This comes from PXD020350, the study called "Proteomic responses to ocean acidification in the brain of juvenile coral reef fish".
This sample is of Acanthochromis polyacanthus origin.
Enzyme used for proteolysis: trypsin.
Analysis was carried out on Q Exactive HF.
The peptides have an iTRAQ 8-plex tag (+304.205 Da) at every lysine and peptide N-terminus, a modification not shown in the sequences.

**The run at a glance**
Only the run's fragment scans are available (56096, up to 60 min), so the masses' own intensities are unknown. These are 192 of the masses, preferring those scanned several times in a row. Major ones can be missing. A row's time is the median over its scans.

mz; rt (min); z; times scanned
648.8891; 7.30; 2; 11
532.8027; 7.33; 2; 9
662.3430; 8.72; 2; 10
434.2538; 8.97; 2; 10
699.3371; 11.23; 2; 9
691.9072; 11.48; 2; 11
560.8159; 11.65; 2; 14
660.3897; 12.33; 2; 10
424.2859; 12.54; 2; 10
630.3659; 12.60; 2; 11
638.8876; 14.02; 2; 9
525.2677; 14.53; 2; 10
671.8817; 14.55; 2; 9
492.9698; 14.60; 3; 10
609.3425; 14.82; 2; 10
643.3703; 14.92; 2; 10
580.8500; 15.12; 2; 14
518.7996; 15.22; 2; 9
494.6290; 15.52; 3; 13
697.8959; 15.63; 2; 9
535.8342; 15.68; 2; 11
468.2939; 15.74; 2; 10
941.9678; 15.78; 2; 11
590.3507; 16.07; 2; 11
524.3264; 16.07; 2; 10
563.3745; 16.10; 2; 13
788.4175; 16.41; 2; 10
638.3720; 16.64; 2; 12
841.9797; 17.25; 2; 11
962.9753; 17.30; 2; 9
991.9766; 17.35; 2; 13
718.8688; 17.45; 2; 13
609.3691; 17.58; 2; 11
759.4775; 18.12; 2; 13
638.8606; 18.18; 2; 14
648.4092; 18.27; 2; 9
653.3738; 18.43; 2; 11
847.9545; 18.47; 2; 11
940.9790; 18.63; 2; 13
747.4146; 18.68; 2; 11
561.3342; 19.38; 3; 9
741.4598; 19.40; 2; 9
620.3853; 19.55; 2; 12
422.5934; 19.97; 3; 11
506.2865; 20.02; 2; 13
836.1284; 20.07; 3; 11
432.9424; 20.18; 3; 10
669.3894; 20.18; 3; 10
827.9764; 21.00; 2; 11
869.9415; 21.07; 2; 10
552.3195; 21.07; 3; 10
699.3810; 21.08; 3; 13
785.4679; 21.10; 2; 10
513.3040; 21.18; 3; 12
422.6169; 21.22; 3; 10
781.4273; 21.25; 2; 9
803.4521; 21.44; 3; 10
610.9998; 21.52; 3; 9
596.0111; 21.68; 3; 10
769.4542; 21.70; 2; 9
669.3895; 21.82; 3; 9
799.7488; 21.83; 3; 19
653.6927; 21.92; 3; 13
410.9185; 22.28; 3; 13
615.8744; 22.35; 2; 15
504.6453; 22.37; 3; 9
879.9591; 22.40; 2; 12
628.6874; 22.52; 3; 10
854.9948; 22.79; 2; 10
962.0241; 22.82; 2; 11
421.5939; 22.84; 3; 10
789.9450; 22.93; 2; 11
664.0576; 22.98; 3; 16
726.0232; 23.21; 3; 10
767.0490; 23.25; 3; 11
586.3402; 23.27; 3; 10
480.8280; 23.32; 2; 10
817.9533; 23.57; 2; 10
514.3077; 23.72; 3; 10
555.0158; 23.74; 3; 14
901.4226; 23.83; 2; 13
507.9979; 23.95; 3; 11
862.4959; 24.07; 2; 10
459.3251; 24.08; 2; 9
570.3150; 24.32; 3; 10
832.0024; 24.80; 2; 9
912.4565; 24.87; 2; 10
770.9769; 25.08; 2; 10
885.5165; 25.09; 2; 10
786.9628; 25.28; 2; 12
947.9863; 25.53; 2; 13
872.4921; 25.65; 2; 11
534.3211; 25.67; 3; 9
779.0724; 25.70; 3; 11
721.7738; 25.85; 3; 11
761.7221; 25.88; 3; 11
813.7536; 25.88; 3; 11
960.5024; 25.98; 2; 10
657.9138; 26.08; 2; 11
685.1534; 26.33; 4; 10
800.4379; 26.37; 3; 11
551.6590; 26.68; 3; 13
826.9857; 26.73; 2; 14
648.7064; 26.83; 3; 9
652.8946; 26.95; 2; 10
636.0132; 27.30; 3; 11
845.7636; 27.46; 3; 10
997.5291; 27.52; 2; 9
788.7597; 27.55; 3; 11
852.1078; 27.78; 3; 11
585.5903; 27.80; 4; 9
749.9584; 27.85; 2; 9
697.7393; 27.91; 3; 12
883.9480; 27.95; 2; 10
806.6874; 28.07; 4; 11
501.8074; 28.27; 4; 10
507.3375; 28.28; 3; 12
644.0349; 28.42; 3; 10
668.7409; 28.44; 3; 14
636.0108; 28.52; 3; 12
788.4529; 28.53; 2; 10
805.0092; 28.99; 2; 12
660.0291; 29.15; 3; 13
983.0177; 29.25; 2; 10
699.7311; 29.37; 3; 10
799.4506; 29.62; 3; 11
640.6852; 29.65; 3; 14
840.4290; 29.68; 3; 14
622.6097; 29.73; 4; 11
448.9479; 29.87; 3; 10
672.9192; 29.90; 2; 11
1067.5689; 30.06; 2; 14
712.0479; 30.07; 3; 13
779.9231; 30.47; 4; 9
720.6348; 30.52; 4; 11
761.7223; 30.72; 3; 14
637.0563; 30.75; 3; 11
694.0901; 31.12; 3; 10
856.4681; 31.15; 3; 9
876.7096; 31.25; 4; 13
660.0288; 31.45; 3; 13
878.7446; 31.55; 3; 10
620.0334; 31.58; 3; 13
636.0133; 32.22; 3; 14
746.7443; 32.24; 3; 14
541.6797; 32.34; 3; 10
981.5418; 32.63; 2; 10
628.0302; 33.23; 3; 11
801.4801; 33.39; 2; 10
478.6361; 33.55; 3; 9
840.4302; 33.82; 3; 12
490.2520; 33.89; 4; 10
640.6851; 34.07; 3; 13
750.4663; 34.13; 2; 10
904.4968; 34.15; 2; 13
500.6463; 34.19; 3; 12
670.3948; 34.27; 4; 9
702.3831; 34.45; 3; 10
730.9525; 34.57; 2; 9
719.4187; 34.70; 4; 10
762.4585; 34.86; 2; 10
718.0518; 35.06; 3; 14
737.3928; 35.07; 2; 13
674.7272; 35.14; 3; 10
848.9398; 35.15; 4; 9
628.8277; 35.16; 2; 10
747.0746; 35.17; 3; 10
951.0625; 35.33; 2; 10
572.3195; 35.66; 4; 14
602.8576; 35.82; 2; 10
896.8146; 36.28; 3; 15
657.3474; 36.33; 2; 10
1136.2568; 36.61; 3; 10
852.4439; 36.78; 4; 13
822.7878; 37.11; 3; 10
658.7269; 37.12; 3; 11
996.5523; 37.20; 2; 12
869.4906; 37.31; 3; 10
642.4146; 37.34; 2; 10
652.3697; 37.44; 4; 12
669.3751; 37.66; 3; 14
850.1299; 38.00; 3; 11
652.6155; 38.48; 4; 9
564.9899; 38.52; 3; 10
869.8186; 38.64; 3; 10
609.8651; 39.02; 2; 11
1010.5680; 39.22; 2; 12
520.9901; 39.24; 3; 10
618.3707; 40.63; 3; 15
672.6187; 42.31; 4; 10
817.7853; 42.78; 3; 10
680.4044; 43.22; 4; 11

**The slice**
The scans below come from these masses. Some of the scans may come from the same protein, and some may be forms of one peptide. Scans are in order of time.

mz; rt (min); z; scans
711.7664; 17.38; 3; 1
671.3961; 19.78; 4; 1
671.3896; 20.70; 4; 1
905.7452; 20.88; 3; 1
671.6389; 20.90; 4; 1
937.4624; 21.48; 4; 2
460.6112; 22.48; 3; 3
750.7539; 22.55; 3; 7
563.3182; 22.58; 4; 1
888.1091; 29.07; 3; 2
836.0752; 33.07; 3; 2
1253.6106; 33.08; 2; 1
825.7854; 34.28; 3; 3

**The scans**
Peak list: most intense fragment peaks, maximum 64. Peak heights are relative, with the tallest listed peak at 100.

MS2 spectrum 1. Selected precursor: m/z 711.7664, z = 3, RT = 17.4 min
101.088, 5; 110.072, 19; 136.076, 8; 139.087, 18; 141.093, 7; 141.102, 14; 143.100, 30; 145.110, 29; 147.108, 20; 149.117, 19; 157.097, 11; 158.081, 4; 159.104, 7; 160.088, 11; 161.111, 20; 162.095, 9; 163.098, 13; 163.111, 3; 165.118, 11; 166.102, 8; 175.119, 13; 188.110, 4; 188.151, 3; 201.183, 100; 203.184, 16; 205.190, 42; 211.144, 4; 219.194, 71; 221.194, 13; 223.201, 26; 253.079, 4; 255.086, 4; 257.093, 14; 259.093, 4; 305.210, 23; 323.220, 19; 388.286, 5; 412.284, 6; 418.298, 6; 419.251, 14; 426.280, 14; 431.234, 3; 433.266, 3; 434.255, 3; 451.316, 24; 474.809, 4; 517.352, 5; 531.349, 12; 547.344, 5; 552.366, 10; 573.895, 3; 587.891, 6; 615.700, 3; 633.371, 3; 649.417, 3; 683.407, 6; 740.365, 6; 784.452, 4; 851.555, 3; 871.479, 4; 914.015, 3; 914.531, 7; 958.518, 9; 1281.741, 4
Rank 1: NKPLISSTMTK with an M+1 precursor
Confidence: 0.90
From: Calcium-transporting ATPase (A0A3Q1EMA1)
Marked peaks:
305.210,intact tag
419.251,b1+
426.280,b2++
451.316,y1+
474.809,b3++
531.349,b4++
552.366,y2+
587.891,b5++
683.407,y3+
784.452,y4+
851.555,b2+
871.479,y5+
958.518,y6+
1281.741,y9+

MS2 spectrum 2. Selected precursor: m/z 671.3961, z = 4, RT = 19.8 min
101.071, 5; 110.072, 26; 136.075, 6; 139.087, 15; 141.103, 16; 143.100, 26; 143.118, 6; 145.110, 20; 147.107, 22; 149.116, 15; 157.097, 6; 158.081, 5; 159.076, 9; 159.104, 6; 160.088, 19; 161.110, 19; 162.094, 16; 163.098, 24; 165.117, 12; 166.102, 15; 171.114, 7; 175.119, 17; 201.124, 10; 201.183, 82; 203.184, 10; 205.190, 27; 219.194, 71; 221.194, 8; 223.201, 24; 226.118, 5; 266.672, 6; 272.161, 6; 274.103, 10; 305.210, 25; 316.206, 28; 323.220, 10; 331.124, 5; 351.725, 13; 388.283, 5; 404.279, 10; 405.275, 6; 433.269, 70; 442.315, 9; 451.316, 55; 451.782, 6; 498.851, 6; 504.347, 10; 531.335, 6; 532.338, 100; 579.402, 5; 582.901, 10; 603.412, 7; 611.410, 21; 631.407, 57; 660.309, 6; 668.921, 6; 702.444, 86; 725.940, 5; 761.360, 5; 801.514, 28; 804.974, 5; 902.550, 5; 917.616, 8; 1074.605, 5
Rank 1: QVVAVTGDGTNDGPALKK
Confidence: 0.99
From: Calcium-transporting ATPase (A0A3Q1EMA1)
Marked peaks:
101.071,imm. Q
143.118,int. VA-CO
159.076,int. TG
171.114,int. VA
201.124,int. VT
226.118,int. GPA
272.161,int. AVT
274.103,int. TGD
305.210,intact tag
331.124,int. TND
405.275,a1+
433.269,b1+
442.315,y2++
451.316,y1+
498.851,y3++
504.347,a2+
532.338,b2+
582.901,y5++
603.412,a3+
611.410,y6++
631.407,b3+
668.921,y7++
702.444,b4+
725.940,y8++
801.514,b5+
804.974,y10++
902.550,b6+
1074.605,b8+

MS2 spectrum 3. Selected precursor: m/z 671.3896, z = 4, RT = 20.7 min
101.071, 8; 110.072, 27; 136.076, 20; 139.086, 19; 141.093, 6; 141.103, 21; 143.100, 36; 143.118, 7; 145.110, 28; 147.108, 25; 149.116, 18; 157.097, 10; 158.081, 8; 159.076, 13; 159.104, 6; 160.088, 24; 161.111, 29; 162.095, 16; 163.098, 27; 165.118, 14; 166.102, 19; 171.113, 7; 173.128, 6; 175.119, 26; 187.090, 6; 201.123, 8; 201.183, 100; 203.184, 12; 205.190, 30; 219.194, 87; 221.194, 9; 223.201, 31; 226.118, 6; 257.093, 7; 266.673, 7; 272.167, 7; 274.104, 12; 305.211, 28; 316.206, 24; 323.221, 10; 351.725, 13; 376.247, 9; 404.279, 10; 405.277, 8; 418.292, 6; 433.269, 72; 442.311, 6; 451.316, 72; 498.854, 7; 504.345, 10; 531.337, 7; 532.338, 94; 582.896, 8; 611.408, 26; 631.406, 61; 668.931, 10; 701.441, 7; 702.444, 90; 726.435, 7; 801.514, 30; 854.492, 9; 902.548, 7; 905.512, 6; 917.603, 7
The same precursor as scan 2. The peaks in common include scan 2's b3+, b4+, b5+, y1+, y2++, y3++, y5++ and y6++.
Rank 1: QVVAVTGDGTNDGPALKK
Confidence: 0.90
From: Calcium-transporting ATPase (A0A3Q1EMA1)
Marked peaks:
101.071,imm. Q
226.118,int. GPA
274.104,int. TGD
305.211,intact tag
405.277,a1+
433.269,b1+
442.311,y2++
451.316,y1+
498.854,y3++
504.345,a2+
532.338,b2+
582.896,y5++
611.408,y6++
631.406,b3+
702.444,b4+
801.514,b5+

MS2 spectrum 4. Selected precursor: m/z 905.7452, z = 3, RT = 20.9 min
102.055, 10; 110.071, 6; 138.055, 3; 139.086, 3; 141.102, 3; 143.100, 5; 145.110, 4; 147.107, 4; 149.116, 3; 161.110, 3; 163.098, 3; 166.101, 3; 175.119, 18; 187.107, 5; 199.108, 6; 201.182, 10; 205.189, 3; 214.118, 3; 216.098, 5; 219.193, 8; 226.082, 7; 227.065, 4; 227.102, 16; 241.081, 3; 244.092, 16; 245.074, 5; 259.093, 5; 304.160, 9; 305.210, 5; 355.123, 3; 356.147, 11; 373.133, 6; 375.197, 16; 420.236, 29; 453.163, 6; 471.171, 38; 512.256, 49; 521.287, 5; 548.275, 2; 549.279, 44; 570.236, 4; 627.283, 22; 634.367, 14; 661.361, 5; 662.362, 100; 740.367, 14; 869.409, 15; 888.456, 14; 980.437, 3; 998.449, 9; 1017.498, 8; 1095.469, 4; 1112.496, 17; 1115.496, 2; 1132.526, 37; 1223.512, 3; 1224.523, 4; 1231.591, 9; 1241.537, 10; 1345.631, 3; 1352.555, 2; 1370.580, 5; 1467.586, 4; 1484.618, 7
Rank 1: DELPEEDVNEENEEIDHAER
Confidence: 0.99
From: Calcium-transporting ATPase (A0A3Q1EMA1)
Marked peaks:
102.055,imm. E
110.071,imm. H
175.119,y1+
199.108,int. PE-CO
214.118,int. VN
216.098,int. NE-CO
226.082,int. NE-H2O
227.065,int. ED-H2O
227.102,int. PE
241.081,int. EE-H2O
244.092,int. NE
245.074,int. ED
259.093,int. EE
304.160,y2+
305.210,intact tag
355.123,int. NEE-H2O
373.133,int. NEE
375.197,y3+
420.236,b1+
471.171,int. PEED
512.256,y4+
521.287,a2+
549.279,b2+
570.236,int. PEEDV
627.283,y5+
634.367,a3+
662.362,b3+
740.367,y6+
869.409,y7+
888.456,b5+
980.437,y8-H2O+
998.449,y8+
1017.498,b6+
1095.469,y9-NH3+
1112.496,y9+
1132.526,b7+
1223.512,y10-H2O+
1224.523,y10-NH3+
1231.591,b8+
1241.537,y10+
1345.631,b9+
1352.555,y11-H2O+
1370.580,y11+
1467.586,y12-NH3+
1484.618,y12+

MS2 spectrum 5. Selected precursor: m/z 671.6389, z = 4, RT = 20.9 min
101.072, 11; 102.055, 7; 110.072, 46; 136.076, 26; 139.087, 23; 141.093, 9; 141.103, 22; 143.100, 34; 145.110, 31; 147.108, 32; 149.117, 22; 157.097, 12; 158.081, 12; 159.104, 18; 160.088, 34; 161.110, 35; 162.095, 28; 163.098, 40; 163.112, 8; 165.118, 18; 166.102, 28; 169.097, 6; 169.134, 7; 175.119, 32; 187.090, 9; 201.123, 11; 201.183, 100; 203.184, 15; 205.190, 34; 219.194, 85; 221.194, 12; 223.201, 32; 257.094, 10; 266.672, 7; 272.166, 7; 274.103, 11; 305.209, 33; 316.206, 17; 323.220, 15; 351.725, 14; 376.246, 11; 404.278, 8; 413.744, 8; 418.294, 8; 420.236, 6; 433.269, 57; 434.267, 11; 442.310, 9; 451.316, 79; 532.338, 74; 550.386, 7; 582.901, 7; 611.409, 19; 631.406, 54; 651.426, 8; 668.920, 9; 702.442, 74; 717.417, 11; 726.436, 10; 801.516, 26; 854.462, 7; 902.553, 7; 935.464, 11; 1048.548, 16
Against scan 2, this peptide measures about 0.97 Da heavier. Recurring here: scan 2's b4+, b5+, b6+, y1+, y2++, y5++, y6++ and y7++. Shifted by that mass, divided by the ion's charge: that scan's y8++ to 726.436.
Rank 1: QVVAVTGDGTN[Deamidated]DGPALKK
Confidence: 0.95
From: Calcium-transporting ATPase (A0A3Q1EMA1)
Marked peaks:
101.072,imm. Q
274.103,int. TGD
305.209,intact tag
433.269,b1+
442.310,y2++
451.316,y1+
532.338,b2+
582.901,y5++
611.409,y6++
631.406,b3+
668.920,y7++
702.442,b4+
726.436,y8++
801.516,b5+
854.462,y11-NH3++
902.553,b6+

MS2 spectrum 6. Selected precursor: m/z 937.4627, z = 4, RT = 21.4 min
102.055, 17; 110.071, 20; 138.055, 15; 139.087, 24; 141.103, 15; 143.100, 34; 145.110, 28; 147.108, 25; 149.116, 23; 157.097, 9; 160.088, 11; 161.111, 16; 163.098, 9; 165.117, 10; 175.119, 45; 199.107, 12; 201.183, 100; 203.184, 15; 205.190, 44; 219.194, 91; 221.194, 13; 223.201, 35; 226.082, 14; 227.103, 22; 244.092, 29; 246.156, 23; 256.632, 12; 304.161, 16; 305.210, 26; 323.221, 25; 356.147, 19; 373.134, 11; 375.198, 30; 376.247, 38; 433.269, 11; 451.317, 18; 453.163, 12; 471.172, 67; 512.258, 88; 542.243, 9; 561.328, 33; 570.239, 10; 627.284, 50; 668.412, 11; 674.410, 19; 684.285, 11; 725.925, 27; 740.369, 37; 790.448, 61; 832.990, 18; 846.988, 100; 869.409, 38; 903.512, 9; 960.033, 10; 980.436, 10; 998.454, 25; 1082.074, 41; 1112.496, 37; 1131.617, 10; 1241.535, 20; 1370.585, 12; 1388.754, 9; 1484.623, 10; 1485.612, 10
Rank 1: AGQLTQKDELPEEDVNEENEEIDHAER with an M+1 precursor
Confidence: 0.95
Close rivals: AGQLTQKDELPEEDVN[Deamidated]EENEEIDHAER, probability 0.05
The extra dalton could be deamidation or an isotope peak.
From: Calcium-transporting ATPase (A0A3Q1EMA1)
Marked peaks for the leading candidate:
102.055,imm. E
110.071,imm. H
175.119,y1+
199.107,int. PE-CO
226.082,int. NE-H2O
227.103,int. PE
244.092,int. NE
256.632,y4++
304.161,y2+
305.210,intact tag
356.147,int. PEE
373.134,int. NEE
375.198,y3+
376.247,b1+
433.269,b2+
471.172,int. PEED
512.258,y4+
561.328,b3+
570.239,int. PEEDV
627.284,y5+
668.412,b7++
674.410,b4+
684.285,int. PEEDVN
725.925,b8++
740.369,y6+
790.448,b9++
846.988,b10++
869.409,y7+
903.512,b6+
960.033,b12++
980.436,y8-H2O+
998.454,y8+
1082.074,b14++
1112.496,y9+
1131.617,b15++
1241.535,y10+
1370.585,y11+
1484.623,y12+

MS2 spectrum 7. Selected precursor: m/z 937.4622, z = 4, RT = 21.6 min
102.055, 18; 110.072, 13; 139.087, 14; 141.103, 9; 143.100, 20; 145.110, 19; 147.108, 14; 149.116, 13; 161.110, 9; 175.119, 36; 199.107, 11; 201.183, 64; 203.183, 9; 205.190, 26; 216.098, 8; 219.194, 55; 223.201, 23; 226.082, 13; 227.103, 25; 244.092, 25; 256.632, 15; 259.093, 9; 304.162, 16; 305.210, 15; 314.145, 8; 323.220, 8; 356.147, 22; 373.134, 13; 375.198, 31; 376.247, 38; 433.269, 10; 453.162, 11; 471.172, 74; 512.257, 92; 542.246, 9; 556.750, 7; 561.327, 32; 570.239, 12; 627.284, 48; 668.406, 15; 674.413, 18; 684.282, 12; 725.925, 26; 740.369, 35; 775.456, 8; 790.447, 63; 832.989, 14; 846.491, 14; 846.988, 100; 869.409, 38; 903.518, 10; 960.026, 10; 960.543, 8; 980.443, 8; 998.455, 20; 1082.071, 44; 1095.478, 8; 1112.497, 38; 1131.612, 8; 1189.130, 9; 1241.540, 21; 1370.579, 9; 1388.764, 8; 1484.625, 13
Rank 1: AGQLTQKDELPEEDVNEENEEIDHAER with an M+1 precursor
Confidence: 0.98
From: Calcium-transporting ATPase (A0A3Q1EMA1)
Marked peaks:
102.055,imm. E
110.072,imm. H
175.119,y1+
199.107,int. PE-CO
216.098,int. NE-CO
226.082,int. NE-H2O
227.103,int. PE
244.092,int. NE
256.632,y4++
259.093,int. EE
304.162,y2+
305.210,intact tag
314.145,y5++
356.147,int. PEE
373.134,int. NEE
375.198,y3+
376.247,b1+
433.269,b2+
471.172,int. PEED
512.257,y4+
556.750,y9++
561.327,b3+
570.239,int. PEEDV
627.284,y5+
668.406,b7++
674.413,b4+
684.282,int. PEEDVN
725.925,b8++
740.369,y6+
775.456,b5+
790.447,b9++
846.988,b10++
869.409,y7+
903.518,b6+
960.026,b12++
980.443,y8-H2O+
998.455,y8+
1082.071,b14++
1095.478,y9-NH3+
1112.497,y9+
1131.612,b15++
1241.540,y10+
1370.579,y11+
1484.625,y12+

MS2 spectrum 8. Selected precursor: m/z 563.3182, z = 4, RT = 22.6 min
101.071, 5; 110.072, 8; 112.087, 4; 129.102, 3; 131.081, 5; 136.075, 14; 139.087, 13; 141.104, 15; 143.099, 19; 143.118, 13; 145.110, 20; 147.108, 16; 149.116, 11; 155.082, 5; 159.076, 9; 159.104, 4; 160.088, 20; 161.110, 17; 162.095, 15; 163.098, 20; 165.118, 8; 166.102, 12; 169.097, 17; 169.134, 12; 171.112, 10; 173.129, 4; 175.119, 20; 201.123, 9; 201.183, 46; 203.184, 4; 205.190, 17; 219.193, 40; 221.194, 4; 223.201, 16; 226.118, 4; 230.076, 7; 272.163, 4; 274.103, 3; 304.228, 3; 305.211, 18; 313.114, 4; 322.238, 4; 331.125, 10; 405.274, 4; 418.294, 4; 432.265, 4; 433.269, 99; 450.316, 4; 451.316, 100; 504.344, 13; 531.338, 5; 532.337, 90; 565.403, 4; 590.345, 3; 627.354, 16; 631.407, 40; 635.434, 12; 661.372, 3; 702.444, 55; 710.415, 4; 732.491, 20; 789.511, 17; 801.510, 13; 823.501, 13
Against scan 3, the neutral mass is about 432.29 Da lighter. Recurring here: that scan's b1+, b2+, b3+, b4+, b5+ and y1+.
Rank 1: QVVAVTGDGTNDGPALK
Confidence: 0.99
From: Calcium-transporting ATPase (A0A3Q1EMA1)
Marked peaks:
101.071,imm. Q
131.081,int. TG-CO
143.118,int. VA-CO
155.082,int. GP
159.076,int. TG
169.097,int. PA
171.112,int. VA
173.129,int. VT-CO
201.123,int. VT
226.118,int. GPA
230.076,int. ND
274.103,int. TGD
305.211,intact tag
313.114,int. TND-H2O
331.125,int. TND
405.274,a1+
433.269,b1+
451.316,y1+
504.344,a2+
532.337,b2+
631.407,b3+
635.434,y3+
702.444,b4+
732.491,y4+
789.511,y5+
801.510,b5+

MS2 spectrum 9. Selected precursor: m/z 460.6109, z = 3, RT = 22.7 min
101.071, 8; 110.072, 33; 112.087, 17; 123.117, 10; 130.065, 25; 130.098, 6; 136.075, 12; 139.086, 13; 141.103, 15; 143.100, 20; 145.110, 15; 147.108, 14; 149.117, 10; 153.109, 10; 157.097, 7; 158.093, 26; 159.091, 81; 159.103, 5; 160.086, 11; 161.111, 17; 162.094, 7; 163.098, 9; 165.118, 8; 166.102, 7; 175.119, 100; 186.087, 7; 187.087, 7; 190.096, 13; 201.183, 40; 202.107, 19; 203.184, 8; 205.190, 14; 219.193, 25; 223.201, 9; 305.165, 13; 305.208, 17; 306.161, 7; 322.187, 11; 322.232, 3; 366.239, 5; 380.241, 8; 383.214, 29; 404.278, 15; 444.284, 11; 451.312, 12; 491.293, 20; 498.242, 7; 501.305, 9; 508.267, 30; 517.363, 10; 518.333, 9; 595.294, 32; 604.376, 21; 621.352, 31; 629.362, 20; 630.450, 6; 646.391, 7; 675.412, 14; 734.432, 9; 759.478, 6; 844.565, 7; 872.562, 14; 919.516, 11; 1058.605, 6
Rank 1: RGQILWFR
Confidence: 0.99
From: Calcium-transporting ATPase (A0A3Q1EMA1)
Marked peaks:
101.071,imm. Q
112.087,imm. R-NH3
158.093,y1-NH3+
159.091,imm. W
175.119,y1+
322.187,y2+
380.241,b4++
501.305,b2-NH3+
508.267,y3+
518.333,b2+
621.352,y4+
629.362,b3-NH3+
646.391,b3+
734.432,y5+
759.478,b4+
844.565,a5+
872.562,b5+
919.516,y7+
Probable co-eluting peptide: WLAIPDHAR (3+, m/z 461.60): y3+ 383.214, y4+ 498.242, y5+ 595.294, b2+ 604.376, b3+ 675.412

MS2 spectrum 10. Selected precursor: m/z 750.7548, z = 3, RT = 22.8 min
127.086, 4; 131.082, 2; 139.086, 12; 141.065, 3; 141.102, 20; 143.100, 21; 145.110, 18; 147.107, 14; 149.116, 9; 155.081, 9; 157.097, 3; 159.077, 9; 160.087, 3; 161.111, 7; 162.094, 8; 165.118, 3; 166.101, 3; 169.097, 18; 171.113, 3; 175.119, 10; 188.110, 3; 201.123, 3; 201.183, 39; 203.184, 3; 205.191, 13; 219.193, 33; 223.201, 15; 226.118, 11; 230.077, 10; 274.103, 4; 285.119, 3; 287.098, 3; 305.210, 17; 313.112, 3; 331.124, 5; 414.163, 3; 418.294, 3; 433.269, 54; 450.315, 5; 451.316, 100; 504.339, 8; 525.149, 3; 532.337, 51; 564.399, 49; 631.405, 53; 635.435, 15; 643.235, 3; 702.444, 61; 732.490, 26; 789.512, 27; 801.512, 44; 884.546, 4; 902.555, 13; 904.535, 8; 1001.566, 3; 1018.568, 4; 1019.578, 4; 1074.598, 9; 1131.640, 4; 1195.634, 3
Same neutral mass as scan 8, at another charge and at about the same time. Recurring here: that scan's b2+, b3+, b4+, b5+, y1+, y3+, y4+ and y5+.
Rank 1: QVVAVTGDGTNDGPALK
Confidence: 0.99
From: Calcium-transporting ATPase (A0A3Q1EMA1)
Marked peaks:
127.086,int. GP-CO
131.082,int. TG-CO
141.065,int. TG-H2O
141.102,int. PA-CO
155.081,int. GP
159.077,int. TG
169.097,int. PA
171.113,int. VA
201.123,int. VT
226.118,int. GPA
230.077,int. ND
274.103,int. TGD
287.098,int. NDG
305.210,intact tag
313.112,int. TND-H2O
331.124,int. TND
433.269,b1+
451.316,y1+
504.339,a2+
532.337,b2+
564.399,y2+
631.405,b3+
635.435,y3+
702.444,b4+
732.490,y4+
789.512,y5+
801.512,b5+
884.546,b6-H2O+
902.555,b6+
904.535,y6+
1018.568,y7+
1019.578,y7+ iso1
1074.598,b8+

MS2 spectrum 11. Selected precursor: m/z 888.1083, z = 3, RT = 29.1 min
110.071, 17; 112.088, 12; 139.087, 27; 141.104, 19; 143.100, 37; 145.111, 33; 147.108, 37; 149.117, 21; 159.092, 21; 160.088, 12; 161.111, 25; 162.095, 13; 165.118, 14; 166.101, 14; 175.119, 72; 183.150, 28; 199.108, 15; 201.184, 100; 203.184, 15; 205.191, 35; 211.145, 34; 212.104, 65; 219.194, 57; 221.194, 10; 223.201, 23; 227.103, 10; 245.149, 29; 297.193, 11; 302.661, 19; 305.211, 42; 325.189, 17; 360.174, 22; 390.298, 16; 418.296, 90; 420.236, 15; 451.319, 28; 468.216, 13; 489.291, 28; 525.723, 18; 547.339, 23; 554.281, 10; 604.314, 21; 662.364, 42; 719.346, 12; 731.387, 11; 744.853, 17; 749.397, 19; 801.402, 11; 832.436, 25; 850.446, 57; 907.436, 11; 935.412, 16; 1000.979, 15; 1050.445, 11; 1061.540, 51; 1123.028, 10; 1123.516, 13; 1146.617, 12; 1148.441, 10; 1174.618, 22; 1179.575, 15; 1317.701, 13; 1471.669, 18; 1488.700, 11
Rank 1: IEDSTPNIPLIDDTDDDSARR
Confidence: 0.99
From: Calcium-transporting ATPase (A0A3Q1EMA1)
Marked peaks:
112.088,imm. R-NH3
175.119,y1+
183.150,int. IP-CO
199.108,int. TP
211.145,int. IP
212.104,int. PN
245.149,y4++
302.661,y5++
305.211,intact tag
325.189,int. PNI
360.174,y6++
390.298,a1+
418.296,b1+
468.216,y8++
489.291,y4+
525.723,y9++
547.339,b2+
554.281,int. PLIDD
604.314,y5+
662.364,b3+
719.346,y6+
731.387,b4-H2O+
744.853,y13++
749.397,b4+
801.402,y14++
832.436,b5-H2O+
850.446,b5+
935.412,y8+
1000.979,y18++
1050.445,y9+
1061.540,b7+
1123.028,y20++
1148.441,y10-NH3+
1174.618,b8+
1471.669,y13-NH3+
1488.700,y13+

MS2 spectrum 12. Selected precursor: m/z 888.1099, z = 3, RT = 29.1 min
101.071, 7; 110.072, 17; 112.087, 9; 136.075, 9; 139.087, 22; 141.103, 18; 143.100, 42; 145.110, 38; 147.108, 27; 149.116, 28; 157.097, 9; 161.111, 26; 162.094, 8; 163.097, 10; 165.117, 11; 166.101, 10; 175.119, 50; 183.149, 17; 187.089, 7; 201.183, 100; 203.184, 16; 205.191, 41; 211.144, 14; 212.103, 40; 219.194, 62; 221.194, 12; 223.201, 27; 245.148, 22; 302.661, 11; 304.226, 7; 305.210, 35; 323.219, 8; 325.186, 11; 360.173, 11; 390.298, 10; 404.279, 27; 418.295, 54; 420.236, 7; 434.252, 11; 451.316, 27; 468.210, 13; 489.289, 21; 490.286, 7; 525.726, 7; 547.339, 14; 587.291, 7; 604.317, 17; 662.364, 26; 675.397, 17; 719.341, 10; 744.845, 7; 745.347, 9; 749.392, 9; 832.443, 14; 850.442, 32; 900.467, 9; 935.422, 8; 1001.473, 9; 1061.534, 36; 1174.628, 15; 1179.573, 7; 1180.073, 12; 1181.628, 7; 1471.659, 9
Same precursor as scan 11 and at about the same time. Shared peaks include scan 11's y5+, y5++, y6+, y6++, y8+, y8++, y9++ and y13++.
Rank 1: IEDSTPNIPLIDDTDDDSARR
Confidence: 0.99
From: Calcium-transporting ATPase (A0A3Q1EMA1)
Marked peaks:
112.087,imm. R-NH3
175.119,y1+
245.148,y4++
302.661,y5++
305.210,intact tag
325.186,int. PNI
360.173,y6++
390.298,a1+
418.295,b1+
468.210,y8++
489.289,y4+
525.726,y9++
547.339,b2+
587.291,y5-NH3+
604.317,y5+
662.364,b3+
719.341,y6+
744.845,y13++
745.347,y13++ iso1
749.392,b4+
832.443,b5-H2O+
850.442,b5+
935.422,y8+
1061.534,b7+
1174.628,b8+
1471.659,y13-NH3+

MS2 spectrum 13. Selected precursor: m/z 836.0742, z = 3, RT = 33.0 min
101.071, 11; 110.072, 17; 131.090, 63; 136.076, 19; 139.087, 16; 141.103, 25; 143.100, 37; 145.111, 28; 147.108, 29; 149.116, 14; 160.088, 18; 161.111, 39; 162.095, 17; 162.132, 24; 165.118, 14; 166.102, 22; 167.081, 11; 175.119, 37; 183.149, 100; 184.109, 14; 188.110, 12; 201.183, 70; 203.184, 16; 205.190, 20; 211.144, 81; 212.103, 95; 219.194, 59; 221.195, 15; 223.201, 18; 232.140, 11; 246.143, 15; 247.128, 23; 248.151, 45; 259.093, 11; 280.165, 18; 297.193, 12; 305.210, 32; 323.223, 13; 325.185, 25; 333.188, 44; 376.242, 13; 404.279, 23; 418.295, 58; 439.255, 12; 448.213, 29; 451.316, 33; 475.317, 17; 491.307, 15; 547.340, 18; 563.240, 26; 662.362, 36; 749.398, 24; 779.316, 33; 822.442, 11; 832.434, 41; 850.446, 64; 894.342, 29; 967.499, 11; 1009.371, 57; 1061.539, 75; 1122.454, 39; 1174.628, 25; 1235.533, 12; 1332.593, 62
Compared with scan 11, this peptide measures about 156.10 Da lighter. The peaks in common include scan 11's b1+, b2+, b3+, b4+, b5+, b7+, b8+ and y1+. Shifted by that mass: scan 11's y4+ to 333.188 (y3+ here), y5+ to 448.213 (y4+ here), y6+ to 563.240 (y5+ here), y8+ to 779.316 (y7+ here), y9+ to 894.342 (y8+ here).
Rank 1: IEDSTPNIPLIDDTDDDSAR
Confidence: 0.99
From: Calcium-transporting ATPase (A0A3Q1EMA1)
Marked peaks:
175.119,y1+
305.210,intact tag
325.185,int. PNI
333.188,y3+
418.295,b1+
439.255,int. PLID
448.213,y4+
547.340,b2+
563.240,y5+
662.362,b3+
749.398,b4+
779.316,y7+
832.434,b5-H2O+
850.446,b5+
894.342,y8+
1009.371,y9+
1061.539,b7+
1122.454,y10+
1174.628,b8+
1235.533,y11+
1332.593,y12+

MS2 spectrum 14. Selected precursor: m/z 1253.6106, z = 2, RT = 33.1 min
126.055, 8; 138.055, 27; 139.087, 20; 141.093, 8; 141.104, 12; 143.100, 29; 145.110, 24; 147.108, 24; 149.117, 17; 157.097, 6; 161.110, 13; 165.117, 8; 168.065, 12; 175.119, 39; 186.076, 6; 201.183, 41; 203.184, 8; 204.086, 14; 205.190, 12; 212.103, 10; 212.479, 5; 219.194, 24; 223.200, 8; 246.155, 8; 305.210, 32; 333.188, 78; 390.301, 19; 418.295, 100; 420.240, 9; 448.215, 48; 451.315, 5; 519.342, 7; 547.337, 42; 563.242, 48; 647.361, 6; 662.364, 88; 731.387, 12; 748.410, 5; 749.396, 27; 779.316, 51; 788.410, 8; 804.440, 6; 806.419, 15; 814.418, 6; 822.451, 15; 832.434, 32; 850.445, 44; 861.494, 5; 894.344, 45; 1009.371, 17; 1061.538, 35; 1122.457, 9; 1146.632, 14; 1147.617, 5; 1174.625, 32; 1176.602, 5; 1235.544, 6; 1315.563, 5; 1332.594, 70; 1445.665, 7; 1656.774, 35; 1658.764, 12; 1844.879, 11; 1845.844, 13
The same neutral mass as scan 13, in a different charge state and at about the same time. Recurring here: that scan's y4+, y5+, y7+, y8+, y9+, y10+, y11+ and y12+.
Rank 1: IEDSTPNIPLIDDTDDDSAR
Confidence: 0.99
From: Calcium-transporting ATPase (A0A3Q1EMA1)
Marked peaks:
175.119,y1+
212.103,int. PN
246.155,y2+
305.210,intact tag
333.188,y3+
390.301,a1+
418.295,b1+
448.215,y4+
519.342,a2+
547.337,b2+
563.242,y5+
662.364,b3+
731.387,b4-H2O+
749.396,b4+
779.316,y7+
822.451,a5+
832.434,b5-H2O+
850.445,b5+
894.344,y8+
1009.371,y9+
1061.538,b7+
1122.457,y10+
1146.632,a8+
1174.625,b8+
1235.544,y11+
1315.563,y12-NH3+
1332.594,y12+
1445.665,y13+
1656.774,y15+

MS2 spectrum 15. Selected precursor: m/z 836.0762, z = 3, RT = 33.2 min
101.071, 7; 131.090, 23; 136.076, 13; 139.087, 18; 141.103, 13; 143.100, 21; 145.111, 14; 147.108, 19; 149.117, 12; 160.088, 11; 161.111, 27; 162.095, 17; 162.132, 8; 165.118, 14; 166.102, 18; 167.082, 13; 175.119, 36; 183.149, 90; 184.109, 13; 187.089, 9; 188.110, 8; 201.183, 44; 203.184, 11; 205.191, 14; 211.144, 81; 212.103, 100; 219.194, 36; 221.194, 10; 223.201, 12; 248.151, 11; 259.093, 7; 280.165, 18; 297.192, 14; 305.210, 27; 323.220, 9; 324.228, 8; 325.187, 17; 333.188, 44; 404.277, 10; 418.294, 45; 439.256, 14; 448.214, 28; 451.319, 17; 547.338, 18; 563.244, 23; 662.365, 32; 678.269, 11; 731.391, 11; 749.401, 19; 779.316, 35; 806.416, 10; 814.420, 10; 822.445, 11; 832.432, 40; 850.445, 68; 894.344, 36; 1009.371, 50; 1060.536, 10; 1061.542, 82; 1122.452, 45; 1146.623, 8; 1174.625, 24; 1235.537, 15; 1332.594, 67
The same neutral mass as scan 14, at another charge and at about the same time. Shared peaks include that scan's y4+, y5+, y7+, y8+, y9+, y10+, y11+ and y12+.
Rank 1: IEDSTPNIPLIDDTDDDSAR
Confidence: 0.99
From: Calcium-transporting ATPase (A0A3Q1EMA1)
Marked peaks:
175.119,y1+
183.149,int. IP-CO
184.109,int. PN-CO
211.144,int. IP
212.103,int. PN
324.228,int. IPL
325.187,int. PNI
333.188,y3+
418.294,b1+
439.256,int. PLID
448.214,y4+
547.338,b2+
563.244,y5+
662.365,b3+
678.269,y6+
731.391,b4-H2O+
749.401,b4+
779.316,y7+
822.445,a5+
832.432,b5-H2O+
850.445,b5+
894.344,y8+
1009.371,y9+
1061.542,b7+
1122.452,y10+
1146.623,a8+
1174.625,b8+
1235.537,y11+
1332.594,y12+

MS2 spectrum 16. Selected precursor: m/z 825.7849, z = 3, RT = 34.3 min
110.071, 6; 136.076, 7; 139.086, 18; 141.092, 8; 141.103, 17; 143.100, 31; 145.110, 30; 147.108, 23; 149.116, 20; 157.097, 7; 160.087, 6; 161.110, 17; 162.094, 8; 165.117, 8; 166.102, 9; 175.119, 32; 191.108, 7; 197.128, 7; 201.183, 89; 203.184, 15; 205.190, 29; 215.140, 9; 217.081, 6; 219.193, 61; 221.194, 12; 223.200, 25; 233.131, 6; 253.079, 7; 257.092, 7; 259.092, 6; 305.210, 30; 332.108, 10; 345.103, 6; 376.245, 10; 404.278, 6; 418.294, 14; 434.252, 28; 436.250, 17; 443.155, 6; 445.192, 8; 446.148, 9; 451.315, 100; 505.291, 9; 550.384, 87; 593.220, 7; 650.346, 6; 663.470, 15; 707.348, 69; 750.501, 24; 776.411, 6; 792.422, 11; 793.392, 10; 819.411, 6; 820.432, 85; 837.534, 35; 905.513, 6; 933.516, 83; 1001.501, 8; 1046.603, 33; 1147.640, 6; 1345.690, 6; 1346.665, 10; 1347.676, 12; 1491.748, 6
Rank 1: EASDIILTDDNFSSIVK
Confidence: 0.99
From: Calcium-transporting ATPase (A0A3Q1EMA1)
Marked peaks:
197.128,int. LT-H2O
215.140,int. LT
217.081,int. TD
305.210,intact tag
332.108,int. TDD
345.103,int. DDN
434.252,b1+
445.192,int. LTDD
446.148,int. TDDN
451.315,y1+
505.291,b2+
550.384,y2+
663.470,y3+
707.348,b4+
750.501,y4+
820.432,b5+
837.534,y5+
933.516,b6+
1046.603,b7+
1147.640,b8+
1491.748,b11+

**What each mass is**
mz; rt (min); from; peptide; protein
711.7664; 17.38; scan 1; NKPLISSTMTK with an M+1 precursor; Calcium-transporting ATPase (A0A3Q1EMA1)
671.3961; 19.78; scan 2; QVVAVTGDGTNDGPALKK; Calcium-transporting ATPase (A0A3Q1EMA1)
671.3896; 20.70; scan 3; QVVAVTGDGTNDGPALKK; Calcium-transporting ATPase (A0A3Q1EMA1)
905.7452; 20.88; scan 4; DELPEEDVNEENEEIDHAER; Calcium-transporting ATPase (A0A3Q1EMA1)
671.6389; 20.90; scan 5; QVVAVTGDGTN[Deamidated]DGPALKK; Calcium-transporting ATPase (A0A3Q1EMA1)
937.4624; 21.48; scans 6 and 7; AGQLTQKDELPEEDVNEENEEIDHAER with an M+1 precursor; Calcium-transporting ATPase (A0A3Q1EMA1)
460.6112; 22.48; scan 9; RGQILWFR; Calcium-transporting ATPase (A0A3Q1EMA1)
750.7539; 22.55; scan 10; QVVAVTGDGTNDGPALK; Calcium-transporting ATPase (A0A3Q1EMA1)
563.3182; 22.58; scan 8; QVVAVTGDGTNDGPALK; Calcium-transporting ATPase (A0A3Q1EMA1)
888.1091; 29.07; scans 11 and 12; IEDSTPNIPLIDDTDDDSARR; Calcium-transporting ATPase (A0A3Q1EMA1)
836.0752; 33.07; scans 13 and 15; IEDSTPNIPLIDDTDDDSAR; Calcium-transporting ATPase (A0A3Q1EMA1)
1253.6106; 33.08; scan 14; IEDSTPNIPLIDDTDDDSAR; Calcium-transporting ATPase (A0A3Q1EMA1)
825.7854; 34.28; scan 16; EASDIILTDDNFSSIVK; Calcium-transporting ATPase (A0A3Q1EMA1)

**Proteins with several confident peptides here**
- Scans 1, 2, 3, 4, 5, 6, 7, 8, 9, 10, 11, 12, 13, 14, 15 and 16: 9 peptides of Calcium-transporting ATPase (A0A3Q1EMA1). These scans cover residues 827-844, 861-877, 957-967, 1109-1135, 1139-1146 and 1189-1209 of its 1257 residues.